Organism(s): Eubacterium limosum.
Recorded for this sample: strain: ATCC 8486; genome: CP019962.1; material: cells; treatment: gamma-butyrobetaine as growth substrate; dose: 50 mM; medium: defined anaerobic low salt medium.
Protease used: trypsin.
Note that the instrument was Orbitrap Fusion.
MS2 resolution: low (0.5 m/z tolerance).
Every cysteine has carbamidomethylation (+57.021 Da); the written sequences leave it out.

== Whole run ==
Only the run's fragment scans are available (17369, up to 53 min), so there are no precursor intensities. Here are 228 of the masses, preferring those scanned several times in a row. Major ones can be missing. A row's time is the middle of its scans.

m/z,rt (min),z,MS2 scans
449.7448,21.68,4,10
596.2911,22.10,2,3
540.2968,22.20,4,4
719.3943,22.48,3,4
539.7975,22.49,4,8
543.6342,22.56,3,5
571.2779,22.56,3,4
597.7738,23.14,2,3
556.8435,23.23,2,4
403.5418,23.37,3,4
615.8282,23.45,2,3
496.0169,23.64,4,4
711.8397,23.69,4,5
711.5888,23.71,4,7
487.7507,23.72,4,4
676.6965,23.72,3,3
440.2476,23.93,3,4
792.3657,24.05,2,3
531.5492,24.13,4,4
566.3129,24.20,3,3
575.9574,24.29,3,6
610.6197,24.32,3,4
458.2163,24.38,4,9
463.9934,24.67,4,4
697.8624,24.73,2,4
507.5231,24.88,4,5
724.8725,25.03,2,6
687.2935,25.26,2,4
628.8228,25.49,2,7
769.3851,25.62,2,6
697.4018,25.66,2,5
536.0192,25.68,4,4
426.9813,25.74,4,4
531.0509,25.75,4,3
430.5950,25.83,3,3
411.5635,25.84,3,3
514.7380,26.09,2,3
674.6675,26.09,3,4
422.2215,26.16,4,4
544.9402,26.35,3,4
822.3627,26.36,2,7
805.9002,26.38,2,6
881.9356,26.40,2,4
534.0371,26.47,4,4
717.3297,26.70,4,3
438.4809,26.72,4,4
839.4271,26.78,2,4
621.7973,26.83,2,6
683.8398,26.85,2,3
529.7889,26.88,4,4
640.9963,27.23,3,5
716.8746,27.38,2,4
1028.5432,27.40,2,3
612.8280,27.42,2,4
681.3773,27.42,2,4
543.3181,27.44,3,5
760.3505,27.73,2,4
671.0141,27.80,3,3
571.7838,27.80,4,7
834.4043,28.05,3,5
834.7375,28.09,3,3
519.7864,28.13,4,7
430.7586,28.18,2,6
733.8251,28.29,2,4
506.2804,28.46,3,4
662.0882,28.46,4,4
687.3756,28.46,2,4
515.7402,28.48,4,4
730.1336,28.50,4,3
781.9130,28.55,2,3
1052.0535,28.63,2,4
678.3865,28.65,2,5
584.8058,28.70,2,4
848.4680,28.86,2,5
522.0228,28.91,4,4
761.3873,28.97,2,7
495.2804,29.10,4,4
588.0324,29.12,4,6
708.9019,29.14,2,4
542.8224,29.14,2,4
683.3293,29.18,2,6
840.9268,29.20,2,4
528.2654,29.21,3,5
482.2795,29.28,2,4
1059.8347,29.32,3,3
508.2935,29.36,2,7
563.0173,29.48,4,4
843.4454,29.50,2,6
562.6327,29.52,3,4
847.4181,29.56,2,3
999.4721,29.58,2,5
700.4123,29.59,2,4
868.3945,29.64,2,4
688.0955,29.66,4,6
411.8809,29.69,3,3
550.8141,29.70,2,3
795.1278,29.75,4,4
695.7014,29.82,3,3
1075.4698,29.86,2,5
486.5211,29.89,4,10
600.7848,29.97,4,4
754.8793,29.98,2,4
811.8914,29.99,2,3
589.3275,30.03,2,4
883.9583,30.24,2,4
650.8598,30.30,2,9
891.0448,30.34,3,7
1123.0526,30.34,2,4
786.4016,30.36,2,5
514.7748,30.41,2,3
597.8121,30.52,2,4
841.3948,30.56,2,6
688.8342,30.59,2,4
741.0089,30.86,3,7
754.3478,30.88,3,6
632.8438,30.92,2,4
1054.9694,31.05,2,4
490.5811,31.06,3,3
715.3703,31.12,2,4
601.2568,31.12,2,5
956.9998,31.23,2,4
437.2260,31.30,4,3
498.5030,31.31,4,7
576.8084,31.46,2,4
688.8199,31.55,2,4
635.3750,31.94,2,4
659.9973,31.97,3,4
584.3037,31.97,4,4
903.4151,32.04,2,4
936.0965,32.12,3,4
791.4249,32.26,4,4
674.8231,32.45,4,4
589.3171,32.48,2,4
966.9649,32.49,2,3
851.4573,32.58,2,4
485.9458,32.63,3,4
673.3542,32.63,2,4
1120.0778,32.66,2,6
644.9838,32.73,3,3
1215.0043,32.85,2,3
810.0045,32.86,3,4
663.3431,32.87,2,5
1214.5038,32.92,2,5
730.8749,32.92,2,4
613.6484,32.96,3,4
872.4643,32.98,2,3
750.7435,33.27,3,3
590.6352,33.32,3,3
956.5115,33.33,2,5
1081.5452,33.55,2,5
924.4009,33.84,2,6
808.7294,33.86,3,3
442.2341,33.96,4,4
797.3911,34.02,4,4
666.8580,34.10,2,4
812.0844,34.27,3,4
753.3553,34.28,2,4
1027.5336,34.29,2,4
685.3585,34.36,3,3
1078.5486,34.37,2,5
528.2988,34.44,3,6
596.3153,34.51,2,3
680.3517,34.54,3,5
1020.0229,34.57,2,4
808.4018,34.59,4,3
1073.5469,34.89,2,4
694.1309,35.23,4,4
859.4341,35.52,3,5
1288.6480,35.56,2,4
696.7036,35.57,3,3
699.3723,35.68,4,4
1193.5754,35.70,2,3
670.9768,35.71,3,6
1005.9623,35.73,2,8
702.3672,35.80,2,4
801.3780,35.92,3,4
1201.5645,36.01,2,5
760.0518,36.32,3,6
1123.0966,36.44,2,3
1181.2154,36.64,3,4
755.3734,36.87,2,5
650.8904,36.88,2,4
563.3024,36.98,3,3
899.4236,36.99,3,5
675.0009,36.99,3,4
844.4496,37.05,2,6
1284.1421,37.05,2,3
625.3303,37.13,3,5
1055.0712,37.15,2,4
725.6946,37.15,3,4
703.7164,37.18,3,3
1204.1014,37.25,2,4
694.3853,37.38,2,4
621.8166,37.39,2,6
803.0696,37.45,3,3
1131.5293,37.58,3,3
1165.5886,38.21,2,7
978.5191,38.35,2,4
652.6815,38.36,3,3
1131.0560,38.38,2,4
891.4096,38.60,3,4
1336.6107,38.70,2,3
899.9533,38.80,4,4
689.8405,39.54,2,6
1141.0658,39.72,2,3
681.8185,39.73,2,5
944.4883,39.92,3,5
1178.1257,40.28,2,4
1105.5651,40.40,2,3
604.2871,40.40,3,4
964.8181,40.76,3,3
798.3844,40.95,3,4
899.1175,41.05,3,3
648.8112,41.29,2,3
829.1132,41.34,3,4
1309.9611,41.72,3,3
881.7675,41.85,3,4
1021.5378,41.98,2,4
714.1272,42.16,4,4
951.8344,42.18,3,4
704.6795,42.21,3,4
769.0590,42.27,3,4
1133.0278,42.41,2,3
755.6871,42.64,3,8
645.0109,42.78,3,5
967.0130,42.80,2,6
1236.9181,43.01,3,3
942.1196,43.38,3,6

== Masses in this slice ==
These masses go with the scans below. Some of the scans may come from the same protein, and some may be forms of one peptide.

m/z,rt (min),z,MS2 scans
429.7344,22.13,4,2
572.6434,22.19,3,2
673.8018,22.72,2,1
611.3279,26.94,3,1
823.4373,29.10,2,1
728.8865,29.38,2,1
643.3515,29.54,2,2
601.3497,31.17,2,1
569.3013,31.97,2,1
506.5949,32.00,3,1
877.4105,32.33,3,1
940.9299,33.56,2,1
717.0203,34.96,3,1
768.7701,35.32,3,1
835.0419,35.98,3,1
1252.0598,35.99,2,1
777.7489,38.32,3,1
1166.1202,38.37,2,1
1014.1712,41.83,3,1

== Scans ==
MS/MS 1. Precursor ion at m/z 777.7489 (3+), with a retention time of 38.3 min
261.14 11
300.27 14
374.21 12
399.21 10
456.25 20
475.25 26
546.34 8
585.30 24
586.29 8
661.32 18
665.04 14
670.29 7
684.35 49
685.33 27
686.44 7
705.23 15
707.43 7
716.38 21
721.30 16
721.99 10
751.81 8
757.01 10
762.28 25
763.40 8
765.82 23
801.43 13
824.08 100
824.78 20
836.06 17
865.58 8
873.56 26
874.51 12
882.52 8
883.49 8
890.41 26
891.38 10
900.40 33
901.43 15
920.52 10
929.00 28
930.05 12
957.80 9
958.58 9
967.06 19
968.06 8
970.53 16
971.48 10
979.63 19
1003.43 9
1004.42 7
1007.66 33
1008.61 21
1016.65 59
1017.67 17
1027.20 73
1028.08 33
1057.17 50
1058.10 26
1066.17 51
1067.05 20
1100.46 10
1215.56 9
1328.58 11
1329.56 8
Fragment annotation: y2 +NK at 261.14, y3 +I at 374.21, y4 +T at 475.25, y5 +A at 546.34, y6 +D at 661.32, y7 +T at 762.28, y8 +Q at 890.41, y9 +I at 1003.43, y13^2 at 716.38, y14^2 +V at 765.82, y18^2 at 967.06, y19^2 +V at 1016.65, y20^2 +V at 1066.17, b3 +SLV at 300.27, b4 +V at 399.21, b8 at 801.43, b9 +V at 900.40, b11 +AE at 1100.46, b12 +D at 1215.56, b13 +L at 1328.58, b13^2 at 665.04, b14^2 +I at 721.30, b16^2 +QT at 836.06, b18^2 +DA at 929.00, b19^2 +T at 979.63, y13-H2O^2 at 707.43, y14-H2O^2 at 757.01, y19-H2O^2 at 1007.66, y20-H2O^2 at 1057.17, b7-H2O at 670.29, b9-H2O at 882.52, b19-H2O^2 at 970.53, b20-H2O^2 at 1027.20, y7+i at 763.40, y8+i at 891.38, b9+i at 901.43, y9+i at 1004.42, b13+i at 1329.56
Putative peptide: SLVVDSSLVAEDLIQTDATINK [firm]
From: Peptidase S1 (B2M23_03955, A0AAC9QSH8)

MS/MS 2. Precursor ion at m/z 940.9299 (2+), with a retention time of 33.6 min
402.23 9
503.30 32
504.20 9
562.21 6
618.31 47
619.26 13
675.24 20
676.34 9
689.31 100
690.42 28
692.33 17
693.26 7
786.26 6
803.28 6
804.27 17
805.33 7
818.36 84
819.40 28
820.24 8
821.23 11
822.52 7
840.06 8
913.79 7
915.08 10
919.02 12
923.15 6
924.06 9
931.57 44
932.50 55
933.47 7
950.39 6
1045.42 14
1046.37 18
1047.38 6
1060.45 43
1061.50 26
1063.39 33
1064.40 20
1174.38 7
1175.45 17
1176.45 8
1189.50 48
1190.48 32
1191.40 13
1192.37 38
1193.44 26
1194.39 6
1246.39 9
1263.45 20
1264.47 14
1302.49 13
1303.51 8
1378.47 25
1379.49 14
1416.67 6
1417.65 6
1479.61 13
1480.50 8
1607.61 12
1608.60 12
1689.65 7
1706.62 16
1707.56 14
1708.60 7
Fragment annotation: y3 +QVR at 402.23, y4 +T at 503.30, y5 +D at 618.31, y6 +A at 689.31, y7 +E at 818.36, y9 +EL at 1060.45, y10 +E at 1189.50, y11 +L at 1302.49, y12 +N at 1416.67, y14^2 +FD at 840.06, b6 at 692.33, b7 +E at 821.23, b8 +E at 950.39, b9 +L at 1063.39, b10 +E at 1192.37, b11 +A at 1263.45, b12 +D at 1378.47, b13 +T at 1479.61, b14 +Q at 1607.61, b15 +V at 1706.62, b5-NH3 at 562.21, b6-NH3 at 675.24, b7-H2O at 803.28, b7-NH3 at 804.27, b9-H2O at 1045.42, b9-NH3 at 1046.37, b10-H2O at 1174.38, b10-NH3 at 1175.45, b11-NH3 at 1246.39, b15-NH3 at 1689.65, y4+i at 504.20, y5+i at 619.26, b6-NH3+i at 676.34, y6+i at 690.42, b6+i at 693.26, b7-NH3+i at 805.33, y7+i at 819.40, b9-NH3+i at 1047.38, y9+i at 1061.50, b9+i at 1064.40, b10-NH3+i at 1176.45, y10+i at 1190.48, b10+i at 1193.44, b11+i at 1264.47, y11+i at 1303.51, b12+i at 1379.49, y12+i at 1417.65, b13+i at 1480.50, b14+i at 1608.60, b15+i at 1707.56
Putative peptide: SDFDNLEELEADTQVR [firm]
From: Preprotein translocase subunit SecA (B2M23_11610, A0AAC9QUY4)

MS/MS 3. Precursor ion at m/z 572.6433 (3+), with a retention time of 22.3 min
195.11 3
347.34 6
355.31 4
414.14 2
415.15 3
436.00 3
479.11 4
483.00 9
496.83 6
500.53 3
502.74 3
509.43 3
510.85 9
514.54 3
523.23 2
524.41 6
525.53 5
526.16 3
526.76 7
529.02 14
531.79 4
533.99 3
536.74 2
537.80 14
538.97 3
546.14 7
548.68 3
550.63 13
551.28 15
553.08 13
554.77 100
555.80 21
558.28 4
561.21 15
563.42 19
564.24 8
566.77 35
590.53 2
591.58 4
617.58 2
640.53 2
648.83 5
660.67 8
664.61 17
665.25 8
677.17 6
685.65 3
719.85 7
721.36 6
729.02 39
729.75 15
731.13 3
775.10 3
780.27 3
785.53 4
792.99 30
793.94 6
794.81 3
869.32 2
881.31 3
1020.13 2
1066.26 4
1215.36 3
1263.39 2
Fragment annotation: y3 +TVK at 347.34, y12^2 at 664.61, y13^2 +E at 729.02, y14^2 +K at 792.99, y14^3 at 529.02, b3^2 +MKE at 195.11, b9^2 at 550.63, b14^2 at 785.53, precursor-H2O^3 at 566.77
Putative peptide: MKEILYGHKPGDTVK [firm]
From: Peptidase S1 (B2M23_03955, A0AAC9QSH8)

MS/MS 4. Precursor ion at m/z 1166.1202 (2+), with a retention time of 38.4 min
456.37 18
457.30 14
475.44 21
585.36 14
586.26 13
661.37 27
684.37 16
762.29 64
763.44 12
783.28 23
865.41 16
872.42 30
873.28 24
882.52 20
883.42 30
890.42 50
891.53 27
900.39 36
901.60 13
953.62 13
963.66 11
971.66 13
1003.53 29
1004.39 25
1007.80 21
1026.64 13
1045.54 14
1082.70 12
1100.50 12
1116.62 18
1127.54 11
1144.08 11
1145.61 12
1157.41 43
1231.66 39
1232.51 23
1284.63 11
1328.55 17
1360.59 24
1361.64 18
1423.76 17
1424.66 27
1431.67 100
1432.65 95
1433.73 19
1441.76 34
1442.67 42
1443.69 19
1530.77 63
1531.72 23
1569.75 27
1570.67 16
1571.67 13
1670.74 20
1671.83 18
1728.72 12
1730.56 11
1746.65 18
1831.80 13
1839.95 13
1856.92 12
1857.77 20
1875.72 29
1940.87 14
The same neutral mass as scan 1, in a different charge state and at about the same time. Recurring here: that scan's b9, b11, b13, y6, y7, y8 and y9.
Fragment annotation: y6 at 661.37, y7 +T at 762.29, y8 +Q at 890.42, y9 +I at 1003.53, y10 +L at 1116.62, y11 +D at 1231.66, y12 +E at 1360.59, y13 +A at 1431.67, y14 +V at 1530.77, b9 at 900.39, b10 +A at 971.66, b11 +E at 1100.50, b13 +DL at 1328.55, b14 +I at 1441.76, b15 +Q at 1569.75, b16 +T at 1670.74, b18 +DA at 1856.92, b9-H2O at 882.52, b10-H2O at 953.62, b14-H2O at 1423.76, b18-NH3 at 1839.95, b19-NH3 at 1940.87, y8-H2O or a9 at 872.42, precursor-H2O^2 at 1157.41, y7+i at 763.44, y8+i at 891.53, y11+i at 1232.51, y12+i at 1361.64, y13+i at 1432.65, y14+i at 1531.72, b15+i at 1570.67, b16+i at 1671.83
Putative peptide: SLVVDSSLVAEDLIQTDATINK [firm]
From: Peptidase S1 (B2M23_03955, A0AAC9QSH8)

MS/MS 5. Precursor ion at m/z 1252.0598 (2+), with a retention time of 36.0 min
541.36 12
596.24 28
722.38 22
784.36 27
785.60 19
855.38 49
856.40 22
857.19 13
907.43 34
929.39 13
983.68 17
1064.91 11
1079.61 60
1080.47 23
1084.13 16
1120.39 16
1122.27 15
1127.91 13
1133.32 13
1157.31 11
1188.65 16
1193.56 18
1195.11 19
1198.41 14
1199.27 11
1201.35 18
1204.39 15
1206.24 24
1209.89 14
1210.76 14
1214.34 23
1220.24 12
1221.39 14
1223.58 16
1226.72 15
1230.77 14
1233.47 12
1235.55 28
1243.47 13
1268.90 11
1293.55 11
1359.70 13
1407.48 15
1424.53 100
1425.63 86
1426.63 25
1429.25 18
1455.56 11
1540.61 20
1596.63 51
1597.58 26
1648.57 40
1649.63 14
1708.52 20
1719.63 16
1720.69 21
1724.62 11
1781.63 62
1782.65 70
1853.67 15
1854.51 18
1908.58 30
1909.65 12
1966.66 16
Fragment annotation: y6 at 596.24, y8 +GM at 784.36, y9 +A at 855.38, y12 +DEV at 1198.41, y14 +PE at 1424.53, y16 +GD at 1596.63, y17 +Q at 1724.62, y18 +G at 1781.63, y20^2 +LA at 983.68, y23^2 +FFE at 1195.11, b6 at 722.38, b8 +GQ at 907.43, b10 +GD at 1079.61, b15 at 1648.57, b16 +A at 1719.63, y14-NH3 at 1407.48, y9+i at 856.40, b10+i at 1080.47, y12+i at 1199.27, y14+i at 1425.63, y16+i at 1597.58, b15+i at 1649.63, b16+i at 1720.69, y18+i at 1782.65
Putative peptide: NFFELAGQGDPEDEVAGMTGGYAK [good]
From: Transcription antitermination protein NusB (nusB, A0AAC9QU37)

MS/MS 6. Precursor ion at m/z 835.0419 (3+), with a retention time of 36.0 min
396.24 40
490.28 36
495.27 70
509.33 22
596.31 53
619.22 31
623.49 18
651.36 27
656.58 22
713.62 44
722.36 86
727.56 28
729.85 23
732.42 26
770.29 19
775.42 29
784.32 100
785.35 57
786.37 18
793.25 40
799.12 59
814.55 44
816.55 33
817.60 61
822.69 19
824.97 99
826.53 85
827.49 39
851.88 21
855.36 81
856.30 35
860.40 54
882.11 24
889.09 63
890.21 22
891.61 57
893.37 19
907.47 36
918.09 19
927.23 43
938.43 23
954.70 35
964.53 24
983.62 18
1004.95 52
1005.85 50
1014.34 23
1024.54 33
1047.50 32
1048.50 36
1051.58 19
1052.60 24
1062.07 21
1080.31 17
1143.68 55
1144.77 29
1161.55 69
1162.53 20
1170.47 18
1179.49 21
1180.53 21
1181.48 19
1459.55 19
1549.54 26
The same neutral mass as scan 5, in a different charge state and at about the same time. The peaks in common include that scan's b6, b8, y6, y8, y9 and y20^2.
Fragment annotation: y5 at 495.27, y6 +T at 596.31, y8 +GM at 784.32, y9 +A at 855.36, y15^2 at 770.29, y16^2 +G at 799.12, y18^2 +GQ at 891.61, y19^2 +A at 927.23, y20^2 +L at 983.62, b5 at 651.36, b6 +A at 722.36, b8 +GQ at 907.47, b9 +G at 964.53, b14 at 1549.54, b14^2 at 775.42, b15^2 +V at 824.97, b16^2 +A at 860.40, b17^2 +G at 889.09, b18^2 +M at 954.70, b19^2 +T at 1004.95, b21^2 +GG at 1062.07, b22^2 +Y at 1143.68, b23^2 +A at 1179.49, y12-H2O at 1180.53, y19-H2O^2 at 918.09, b20-H2O^2 at 1024.54, b23-H2O^2 or b23-NH3^2 at 1170.47, y8+i at 785.35, y9+i at 856.30, y12-H2O+i at 1181.48
Putative peptide: NFFELAGQGDPEDEVAGMTGGYAK [firm]
From: Transcription antitermination protein NusB (nusB, A0AAC9QU37)

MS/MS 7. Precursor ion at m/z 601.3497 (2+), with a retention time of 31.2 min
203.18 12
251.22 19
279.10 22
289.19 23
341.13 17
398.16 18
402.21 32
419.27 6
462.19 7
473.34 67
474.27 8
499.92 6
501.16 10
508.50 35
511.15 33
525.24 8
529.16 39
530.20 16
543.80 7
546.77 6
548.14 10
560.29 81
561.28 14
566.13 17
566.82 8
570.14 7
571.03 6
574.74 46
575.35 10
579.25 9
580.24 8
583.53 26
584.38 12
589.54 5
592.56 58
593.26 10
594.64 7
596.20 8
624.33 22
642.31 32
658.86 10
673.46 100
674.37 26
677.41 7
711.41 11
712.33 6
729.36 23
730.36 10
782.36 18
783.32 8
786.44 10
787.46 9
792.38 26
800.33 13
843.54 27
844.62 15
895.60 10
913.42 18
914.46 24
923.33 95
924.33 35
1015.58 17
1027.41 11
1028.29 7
Fragment annotation: y2 +NR at 289.19, y3 +L at 402.21, y4 +A at 473.34, y5 +S at 560.29, y6 +I at 673.46, y7 +I at 786.44, y8 +G at 843.54, y9 +A at 914.46, y10 +T at 1015.58, y10^2 at 508.50, b6 at 529.16, b7 +I at 642.31, b8 +S at 729.36, b9 +A at 800.33, b10 +L at 913.42, b11 +N at 1027.41, b4-H2O at 341.13, b5-H2O at 398.16, b7-H2O at 624.33, b8-H2O at 711.41, b9-H2O at 782.36, b10-H2O at 895.60, precursor-H2O^2 at 592.56, y4+i at 474.27, b6+i at 530.20, y5+i at 561.28, y6+i at 674.37, b8-H2O+i at 712.33, b8+i at 730.36, b9-H2O+i at 783.32, y8+i at 844.62, b11+i at 1028.29
Putative peptide: SVTAGIISALNR [firm]
From: Peptidase S1 (B2M23_03955, A0AAC9QSH8)

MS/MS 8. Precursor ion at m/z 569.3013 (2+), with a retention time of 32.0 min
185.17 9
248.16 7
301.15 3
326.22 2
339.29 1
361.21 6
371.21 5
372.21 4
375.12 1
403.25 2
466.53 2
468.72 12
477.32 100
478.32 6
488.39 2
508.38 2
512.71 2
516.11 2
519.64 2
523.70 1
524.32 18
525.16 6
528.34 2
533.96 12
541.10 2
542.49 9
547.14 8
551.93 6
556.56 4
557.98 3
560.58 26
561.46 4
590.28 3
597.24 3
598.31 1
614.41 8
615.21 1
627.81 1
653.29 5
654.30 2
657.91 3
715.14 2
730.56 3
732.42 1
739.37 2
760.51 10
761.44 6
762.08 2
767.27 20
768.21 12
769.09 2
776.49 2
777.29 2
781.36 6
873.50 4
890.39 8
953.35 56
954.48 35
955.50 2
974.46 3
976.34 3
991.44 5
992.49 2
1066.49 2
Fragment annotation: y2 +TK at 248.16, y3 +L at 361.21, y4 +Y at 524.32, y5 +E at 653.29, y6 +N at 767.27, y7 +W at 953.35, y7^2 at 477.32, y8^2 +L at 533.96, b2 +AL at 185.17, b3 +W at 371.21, b7 at 890.39, b8 +T at 991.44, b5-NH3 at 597.24, b7-NH3 at 873.50, b8-NH3 at 974.46, y7-H2O^2 or y7-NH3^2 at 468.72, precursor-H2O^2 at 560.58, y4+i at 525.16, y5+i at 654.30, y6+i at 768.21, y7+i at 954.48, b8+i at 992.49
Putative peptide: ALWNEYLTK [firm]
From: Preprotein translocase subunit SecA (B2M23_11610, A0AAC9QUY4)

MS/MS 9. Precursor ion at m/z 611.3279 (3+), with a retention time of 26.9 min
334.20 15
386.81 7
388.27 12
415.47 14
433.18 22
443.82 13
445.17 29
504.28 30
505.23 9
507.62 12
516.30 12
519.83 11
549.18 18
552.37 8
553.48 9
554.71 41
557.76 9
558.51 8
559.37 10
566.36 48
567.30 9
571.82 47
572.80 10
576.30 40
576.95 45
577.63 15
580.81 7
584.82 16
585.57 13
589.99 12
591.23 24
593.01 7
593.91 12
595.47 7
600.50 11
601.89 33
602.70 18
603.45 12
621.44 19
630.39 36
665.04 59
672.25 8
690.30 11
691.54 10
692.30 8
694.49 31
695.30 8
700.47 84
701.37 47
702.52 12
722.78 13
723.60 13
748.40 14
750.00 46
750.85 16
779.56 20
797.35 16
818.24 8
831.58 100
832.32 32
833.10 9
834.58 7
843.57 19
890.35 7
Fragment annotation: y3 +IQK at 388.27, y4 +G at 445.17, y5 +A at 516.30, y6 +N at 630.39, y7 +A at 701.37, y8^2 +A at 386.81, y10^2 +GG at 443.82, y13^2 +QAG at 571.82, y14^2 +V at 621.44, y15^2 +S at 665.04, y16^2 +A at 700.47, y17^2 +V at 750.00, y18^2 +Y at 831.58, b3 +GIY at 334.20, b4 +V at 433.18, b5 +A at 504.28, b6 +S at 591.23, b7 +V at 690.30, b13^2 at 566.36, b14^2 +A at 601.89, b16^2 +NA at 694.49, b17^2 +G at 722.78, b18^2 +I at 779.56, b19^2 +Q at 843.57, b7-H2O at 672.25, b14-H2O^2 at 593.01, b19-H2O^2 at 834.58, b5+i at 505.23, y7+i at 702.52
Putative peptide: GIYVASVQAGGGAANAGIQK [firm]
From: Peptidase S1 (B2M23_03955, A0AAC9QSH8)

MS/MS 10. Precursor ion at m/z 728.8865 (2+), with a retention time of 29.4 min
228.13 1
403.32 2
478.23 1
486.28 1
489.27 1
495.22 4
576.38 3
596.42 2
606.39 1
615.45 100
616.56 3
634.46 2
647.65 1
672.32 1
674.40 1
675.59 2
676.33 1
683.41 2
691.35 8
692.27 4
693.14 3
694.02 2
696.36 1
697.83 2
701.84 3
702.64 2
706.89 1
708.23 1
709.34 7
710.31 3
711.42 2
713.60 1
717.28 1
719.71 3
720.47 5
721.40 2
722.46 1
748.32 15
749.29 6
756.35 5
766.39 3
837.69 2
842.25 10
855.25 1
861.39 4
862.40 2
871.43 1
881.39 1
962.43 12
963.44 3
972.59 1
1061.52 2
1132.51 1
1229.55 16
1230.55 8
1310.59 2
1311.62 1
Fragment annotation: y5 at 576.38, y7 +GD at 748.32, y8 +L at 861.39, y9 +T at 962.43, y10 +V at 1061.52, y12 +PA at 1229.55, y12^2 at 615.45, b5 at 495.22, b6 +T at 596.42, b7 +L at 709.34, b8 +G at 766.39, b9 +D at 881.39, b13 at 1310.59, y6 or b7-H2O at 691.35, b7+i at 710.31, y8+i at 862.40, y9+i at 963.44, y12+i at 1230.55, b13+i at 1311.62
Putative peptide: NLPAVTLGDSDNLK [firm]
From: Peptidase S1 (B2M23_03955, A0AAC9QSH8)

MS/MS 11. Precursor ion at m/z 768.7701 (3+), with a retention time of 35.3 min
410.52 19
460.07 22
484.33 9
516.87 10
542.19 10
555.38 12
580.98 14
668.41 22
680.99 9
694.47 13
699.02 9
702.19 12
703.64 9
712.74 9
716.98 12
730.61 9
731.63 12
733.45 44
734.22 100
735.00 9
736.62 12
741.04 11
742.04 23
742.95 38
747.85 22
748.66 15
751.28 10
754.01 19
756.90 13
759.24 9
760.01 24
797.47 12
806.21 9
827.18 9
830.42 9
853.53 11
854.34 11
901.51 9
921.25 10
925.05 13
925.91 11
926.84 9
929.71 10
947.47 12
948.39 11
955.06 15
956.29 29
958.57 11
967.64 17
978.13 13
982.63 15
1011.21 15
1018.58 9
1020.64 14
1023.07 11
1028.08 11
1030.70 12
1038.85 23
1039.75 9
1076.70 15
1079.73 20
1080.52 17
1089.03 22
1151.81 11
Fragment annotation: y4 at 484.33, y5 +A at 555.38, y6 +I at 668.41, y9 +DAL at 967.64, y11 +AI at 1151.81, y15^2 at 797.47, y18^2 +AAL at 925.05, y19^2 +D at 982.63, b20^2 at 1023.07, b21^2 or y21-H2O^2 at 1079.73
Putative peptide: KVIDAALENQAAIDALIASHLK [firm]
From: Transcription antitermination protein NusB (nusB, A0AAC9QU37)

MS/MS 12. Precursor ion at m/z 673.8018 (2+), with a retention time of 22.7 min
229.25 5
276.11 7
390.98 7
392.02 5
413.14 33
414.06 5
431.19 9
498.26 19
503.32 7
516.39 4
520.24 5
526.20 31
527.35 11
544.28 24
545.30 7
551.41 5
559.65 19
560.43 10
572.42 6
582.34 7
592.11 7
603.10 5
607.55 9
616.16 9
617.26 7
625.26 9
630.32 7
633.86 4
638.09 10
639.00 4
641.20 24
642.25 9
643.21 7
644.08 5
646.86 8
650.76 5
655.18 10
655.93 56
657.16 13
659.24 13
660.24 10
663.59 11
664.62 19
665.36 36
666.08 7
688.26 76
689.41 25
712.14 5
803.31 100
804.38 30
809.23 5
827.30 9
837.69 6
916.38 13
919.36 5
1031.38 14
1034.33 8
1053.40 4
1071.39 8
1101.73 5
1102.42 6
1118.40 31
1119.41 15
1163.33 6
Fragment annotation: y2 +EK at 276.11, y4 +ED at 520.24, y6 +PA at 688.26, y7 +D at 803.31, y8 +I at 916.38, y9 +D at 1031.38, y10 +S at 1118.40, y10^2 at 559.65, b4 at 431.19, b5 +I at 544.28, b6 +D at 659.24, b8 +PA at 827.30, b10 +ED at 1071.39, b4-H2O at 413.14, b5-H2O at 526.20, b6-H2O at 641.20, b8-H2O at 809.23, b10-H2O at 1053.40, precursor-H2O^2 at 664.62, b5-H2O+i at 527.35, b5+i at 545.30, b6-H2O+i at 642.25, y6+i at 689.41, y7+i at 804.38, y10+i at 1119.41
Putative peptide: EVSDIDPAEDEK [firm]
From: Preprotein translocase subunit SecA (B2M23_11610, A0AAC9QUY4)

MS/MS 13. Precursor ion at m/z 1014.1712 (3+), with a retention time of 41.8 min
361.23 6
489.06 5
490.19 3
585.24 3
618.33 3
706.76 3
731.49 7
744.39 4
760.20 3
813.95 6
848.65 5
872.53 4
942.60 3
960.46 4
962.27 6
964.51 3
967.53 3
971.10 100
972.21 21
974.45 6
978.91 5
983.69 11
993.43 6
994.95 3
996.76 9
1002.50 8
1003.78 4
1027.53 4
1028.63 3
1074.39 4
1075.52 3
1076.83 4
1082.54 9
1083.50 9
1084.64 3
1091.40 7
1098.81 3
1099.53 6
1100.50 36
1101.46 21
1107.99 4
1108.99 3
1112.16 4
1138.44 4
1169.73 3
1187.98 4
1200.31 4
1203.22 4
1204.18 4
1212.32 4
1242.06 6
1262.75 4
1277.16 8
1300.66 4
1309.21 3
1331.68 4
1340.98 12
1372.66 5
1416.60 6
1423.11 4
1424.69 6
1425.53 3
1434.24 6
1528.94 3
Fragment annotation: y3 +SVR at 361.23, y5 +EQ at 618.33, y6 +L at 731.49, y11 at 1300.66, y17^2 at 971.10, y18^2 +I at 1027.53, b6 at 744.39, b9 +ENI at 1100.50, b17^2 at 983.69, b21^2 at 1212.32, b23^2 +EQ at 1340.98, b9-H2O at 1082.54, b9+i at 1101.46
Putative peptide: EKEEEVENIPTNVNDLLDDLLEQSVR [firm]
From: YheO-like PAS domain protein (ELLFYP34_01081, A0A6N3HBI2)

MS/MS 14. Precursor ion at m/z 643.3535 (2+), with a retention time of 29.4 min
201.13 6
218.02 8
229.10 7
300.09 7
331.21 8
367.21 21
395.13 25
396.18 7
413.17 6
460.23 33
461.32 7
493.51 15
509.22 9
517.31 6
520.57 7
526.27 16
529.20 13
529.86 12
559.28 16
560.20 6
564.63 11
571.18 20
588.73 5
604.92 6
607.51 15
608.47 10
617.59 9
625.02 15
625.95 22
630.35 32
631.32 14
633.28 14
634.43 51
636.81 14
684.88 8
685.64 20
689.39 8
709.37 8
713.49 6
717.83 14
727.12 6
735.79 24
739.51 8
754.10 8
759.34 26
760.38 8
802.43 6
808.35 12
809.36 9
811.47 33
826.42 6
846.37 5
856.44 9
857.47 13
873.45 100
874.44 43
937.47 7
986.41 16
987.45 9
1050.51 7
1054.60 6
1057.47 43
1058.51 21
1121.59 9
Fragment annotation: y2 +AK at 218.02, y3 +L at 331.21, y4 +E at 460.23, y5 +V at 559.28, y6 +A at 630.35, y7 +E at 759.34, y8 +N at 873.45, y9 +I at 986.41, y10 +A at 1057.47, y10^2 at 529.20, b2 +EV at 229.10, b3 +A at 300.09, b4 +I at 413.17, b8 at 826.42, b4-H2O at 395.13, b5-H2O at 509.22, b7-H2O at 709.37, b8-H2O at 808.35, b9-H2O at 937.47, b10-H2O at 1050.51, b11-H2O at 1121.59, precursor-H2O^2 at 634.43, y4+i at 461.32, y5+i at 560.20, y6+i at 631.32, y7+i at 760.38, y8+i at 874.44, y9+i at 987.45, y10+i at 1058.51
Putative peptide: EVAINEAVELAK [firm]
From: Transcription antitermination protein NusB (nusB, A0AAC9QU37)

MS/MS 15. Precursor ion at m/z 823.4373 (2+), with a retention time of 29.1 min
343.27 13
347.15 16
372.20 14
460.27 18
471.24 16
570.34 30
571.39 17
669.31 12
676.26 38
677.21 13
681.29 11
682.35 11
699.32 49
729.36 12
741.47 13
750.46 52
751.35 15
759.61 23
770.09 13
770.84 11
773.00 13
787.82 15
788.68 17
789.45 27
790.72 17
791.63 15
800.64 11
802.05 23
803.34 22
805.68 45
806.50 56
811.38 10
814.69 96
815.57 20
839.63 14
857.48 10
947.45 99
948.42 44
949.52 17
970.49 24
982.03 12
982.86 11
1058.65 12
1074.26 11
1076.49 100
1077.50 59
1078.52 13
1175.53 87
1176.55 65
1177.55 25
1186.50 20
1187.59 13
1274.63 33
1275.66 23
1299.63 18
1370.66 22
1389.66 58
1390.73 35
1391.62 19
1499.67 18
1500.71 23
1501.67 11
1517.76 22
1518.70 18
Fragment annotation: y3 +AEK at 347.15, y4 +L at 460.27, y6 +SE at 676.26, y7 +I at 789.45, y9 +GT at 947.45, y10 +E at 1076.49, y11 +V at 1175.53, y12 +V at 1274.63, y13 +D at 1389.66, y14 +Q at 1517.76, y14^2 at 759.61, b3 +KQD at 372.20, b4 +V at 471.24, b5 +V at 570.34, b6 +E at 699.32, b8 +GT at 857.48, b9 +I at 970.49, b11 +SE at 1186.50, b12 +L at 1299.63, b13 +A at 1370.66, b14 +E at 1499.67, y14-NH3 at 1500.71, b6-H2O at 681.29, b14^2 or y14-H2O^2 at 750.46, precursor-H2O^2 at 814.69, y6+i at 677.21, y9+i at 948.42, y10+i at 1077.50, y11+i at 1176.55, b11+i at 1187.59, y12+i at 1275.66, y13+i at 1390.73, y14-NH3+i at 1501.67, y14+i at 1518.70
Putative peptide: KQDVVEGTISELAEK [firm]
From: Preprotein translocase subunit SecA (B2M23_11610, A0AAC9QUY4)

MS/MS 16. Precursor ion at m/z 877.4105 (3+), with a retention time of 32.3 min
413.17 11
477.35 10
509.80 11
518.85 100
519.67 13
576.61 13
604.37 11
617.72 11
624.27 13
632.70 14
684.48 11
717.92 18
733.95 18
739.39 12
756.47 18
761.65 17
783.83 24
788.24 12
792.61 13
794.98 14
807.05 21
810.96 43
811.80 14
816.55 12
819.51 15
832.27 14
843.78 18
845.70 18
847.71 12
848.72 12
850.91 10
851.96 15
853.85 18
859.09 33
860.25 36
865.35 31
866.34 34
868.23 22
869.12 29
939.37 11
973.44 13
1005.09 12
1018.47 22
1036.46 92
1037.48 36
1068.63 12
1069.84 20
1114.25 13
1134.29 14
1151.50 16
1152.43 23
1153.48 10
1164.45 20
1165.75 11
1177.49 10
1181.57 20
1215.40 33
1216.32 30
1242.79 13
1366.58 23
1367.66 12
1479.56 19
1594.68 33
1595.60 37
Fragment annotation: y5 at 624.27, y6 +D at 739.39, y7 +E at 868.23, y8 +A at 939.37, y9 +P at 1036.46, y9^2 at 518.85, y10 +D at 1151.50, y11^2 +I at 632.70, y13^2 +SD at 733.95, y14^2 +V at 783.83, y17^2 +WKE at 1005.09, y19^3 +EE at 756.47, y20^2 +Y at 1215.40, y20^3 at 810.96, b9 at 1164.45, b11 +SD at 1366.58, b12 +I at 1479.56, b13 +D at 1594.68, b18^2 at 1068.63, b21^2 +KGY at 1242.79, y9+i at 1037.48, b11+i at 1367.66, b13+i at 1595.60
Putative peptide: SLYEEWKEVSDIDPAEDEKGYK [firm]
From: Preprotein translocase subunit SecA (B2M23_11610, A0AAC9QUY4)

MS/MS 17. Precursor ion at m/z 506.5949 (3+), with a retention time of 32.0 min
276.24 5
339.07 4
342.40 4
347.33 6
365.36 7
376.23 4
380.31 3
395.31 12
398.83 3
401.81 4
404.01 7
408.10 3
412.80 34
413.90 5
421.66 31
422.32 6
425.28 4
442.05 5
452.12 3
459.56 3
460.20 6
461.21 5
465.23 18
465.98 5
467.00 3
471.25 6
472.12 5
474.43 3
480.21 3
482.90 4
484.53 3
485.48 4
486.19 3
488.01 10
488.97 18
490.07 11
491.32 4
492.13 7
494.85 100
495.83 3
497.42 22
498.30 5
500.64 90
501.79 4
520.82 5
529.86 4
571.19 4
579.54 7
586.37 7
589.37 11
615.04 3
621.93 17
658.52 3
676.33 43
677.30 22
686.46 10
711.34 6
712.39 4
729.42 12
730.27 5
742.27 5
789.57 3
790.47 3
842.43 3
Compared with scan 15, the neutral mass is about 128.10 Da lighter. The peaks in common include that scan's y3, y6 and y7. Moved by the same mass: that scan's b8 to 729.42 (b7 here), b9 to 842.43 (b8 here).
Fragment annotation: y2 +EK at 276.24, y3 +A at 347.33, y5 +EL at 589.37, y6 +S at 676.33, y7 +I at 789.57, y7^2 at 395.31, b7 at 729.42, b8 +I at 842.43, b8^2 at 421.66, b12^2 at 621.93, b8-H2O^2 at 412.80, b9^2 or y9-H2O^2 at 465.23, b13^2 or y13-H2O^2 at 686.46, precursor-H2O^3 at 500.64, y6+i at 677.30, b7+i at 730.27
Putative peptide: QDVVEGTISELAEK [firm]
From: Preprotein translocase subunit SecA (B2M23_11610, A0AAC9QUY4)

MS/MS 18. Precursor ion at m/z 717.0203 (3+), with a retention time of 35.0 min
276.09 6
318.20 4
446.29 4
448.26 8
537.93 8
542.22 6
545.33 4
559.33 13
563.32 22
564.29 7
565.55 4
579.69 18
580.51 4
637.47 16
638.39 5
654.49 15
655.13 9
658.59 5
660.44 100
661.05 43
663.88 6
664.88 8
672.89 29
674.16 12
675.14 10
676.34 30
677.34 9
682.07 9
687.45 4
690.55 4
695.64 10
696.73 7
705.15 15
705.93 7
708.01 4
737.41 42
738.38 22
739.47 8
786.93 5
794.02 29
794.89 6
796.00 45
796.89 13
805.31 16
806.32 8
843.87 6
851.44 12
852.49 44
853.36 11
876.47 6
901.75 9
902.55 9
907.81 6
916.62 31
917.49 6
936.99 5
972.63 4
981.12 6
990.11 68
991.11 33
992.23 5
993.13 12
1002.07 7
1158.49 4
Fragment annotation: y4 at 448.26, y5 +D at 563.32, y6 +L at 676.34, y7 +E at 805.31, y8 +A at 876.47, y12^2 at 664.88, y14^2 +DF at 796.00, y15^2 +I at 852.49, y16^2 +Q at 916.62, y17^2 +F at 990.11, y17^3 at 660.44, b3 +GIF at 318.20, b4 +Q at 446.29, b5 +I at 559.33, b6 +D at 674.16, b10 at 1158.49, b10^2 at 579.69, b11^2 +D at 637.47, b12^2 +A at 672.89, b13^2 +E at 737.41, b14^2 +L at 794.02, b15^2 +D at 851.44, b16^2 +T at 901.75, b18^2 +SL at 1002.07, b5-NH3 at 542.22, b18-H2O^2 at 993.13, y5+i at 564.29, y6+i at 677.34, y7+i at 806.32
Putative peptide: GIFQIDFHAEDAELDTSLK [firm]
From: Transcription antitermination protein NusB (nusB, A0AAC9QU37)

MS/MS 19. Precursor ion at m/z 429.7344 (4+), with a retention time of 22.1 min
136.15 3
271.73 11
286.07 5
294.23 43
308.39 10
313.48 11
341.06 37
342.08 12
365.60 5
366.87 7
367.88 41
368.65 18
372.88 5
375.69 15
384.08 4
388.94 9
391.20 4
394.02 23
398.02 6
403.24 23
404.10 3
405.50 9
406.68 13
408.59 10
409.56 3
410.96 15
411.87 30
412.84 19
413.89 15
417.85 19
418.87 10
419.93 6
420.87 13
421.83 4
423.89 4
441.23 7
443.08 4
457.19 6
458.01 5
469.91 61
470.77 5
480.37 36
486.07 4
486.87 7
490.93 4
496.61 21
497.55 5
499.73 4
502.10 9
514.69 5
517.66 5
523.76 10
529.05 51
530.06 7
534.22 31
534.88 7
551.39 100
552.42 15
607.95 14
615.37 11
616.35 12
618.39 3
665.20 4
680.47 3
Fragment annotation: y6 at 616.35, y7^2 +K at 372.88, y8^2 +H at 441.23, y9^2 +G at 469.91, y10^2 +Y at 551.39, y11^2 +L at 607.95, y14^3 +KEI at 529.05, b5 at 615.37, b5^2 at 308.39, b8^2 +YGH at 486.87, b9^3 or y10^3 at 367.88, Y immonium at 136.15
Putative peptide: MKEILYGHKPGDTVK [firm]
From: Peptidase S1 (B2M23_03955, A0AAC9QSH8)

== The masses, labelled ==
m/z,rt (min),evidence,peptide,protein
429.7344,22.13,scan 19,MKEILYGHKPGDTVK,Peptidase S1 (A0AAC9QSH8)
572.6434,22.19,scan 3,MKEILYGHKPGDTVK,Peptidase S1 (A0AAC9QSH8)
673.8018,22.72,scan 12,EVSDIDPAEDEK,Preprotein translocase subunit SecA (A0AAC9QUY4)
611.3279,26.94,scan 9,GIYVASVQAGGGAANAGIQK,Peptidase S1 (A0AAC9QSH8)
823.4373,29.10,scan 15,KQDVVEGTISELAEK,Preprotein translocase subunit SecA (A0AAC9QUY4)
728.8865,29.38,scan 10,NLPAVTLGDSDNLK,Peptidase S1 (A0AAC9QSH8)
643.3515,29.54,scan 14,EVAINEAVELAK,nusB
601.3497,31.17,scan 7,SVTAGIISALNR,Peptidase S1 (A0AAC9QSH8)
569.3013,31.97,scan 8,ALWNEYLTK,Preprotein translocase subunit SecA (A0AAC9QUY4)
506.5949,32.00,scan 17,QDVVEGTISELAEK,Preprotein translocase subunit SecA (A0AAC9QUY4)
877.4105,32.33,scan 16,SLYEEWKEVSDIDPAEDEKGYK,Preprotein translocase subunit SecA (A0AAC9QUY4)
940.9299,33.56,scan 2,SDFDNLEELEADTQVR,Preprotein translocase subunit SecA (A0AAC9QUY4)
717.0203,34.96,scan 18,GIFQIDFHAEDAELDTSLK,nusB
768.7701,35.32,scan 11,KVIDAALENQAAIDALIASHLK,nusB
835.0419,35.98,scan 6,NFFELAGQGDPEDEVAGMTGGYAK,nusB
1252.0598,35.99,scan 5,NFFELAGQGDPEDEVAGMTGGYAK,nusB
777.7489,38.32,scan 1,SLVVDSSLVAEDLIQTDATINK,Peptidase S1 (A0AAC9QSH8)
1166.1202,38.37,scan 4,SLVVDSSLVAEDLIQTDATINK,Peptidase S1 (A0AAC9QSH8)
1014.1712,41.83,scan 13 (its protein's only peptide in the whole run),EKEEEVENIPTNVNDLLDDLLEQSVR,YheO-like PAS domain protein (A0A6N3HBI2) (rests on one peptide)

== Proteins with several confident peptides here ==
- Scans 1, 3, 4, 7, 9, 10 and 19: 5 peptides of Peptidase S1 (B2M23_03955, A0AAC9QSH8). These scans cover residues 157-170, 189-222, 299-318 and 336-350 of its 370 residues.
- Scans 2, 8, 12, 15, 16 and 17: 6 peptides of Preprotein translocase subunit SecA (B2M23_11610, A0AAC9QUY4). These scans cover residues 2-32, 44-58 and 79-94 of its 170 residues.
- Scans 5, 6, 11, 14 and 18: 4 peptides of Transcription antitermination protein NusB (nusB, A0AAC9QU37). These scans cover residues 13-77 and 108-119 of its 148 residues.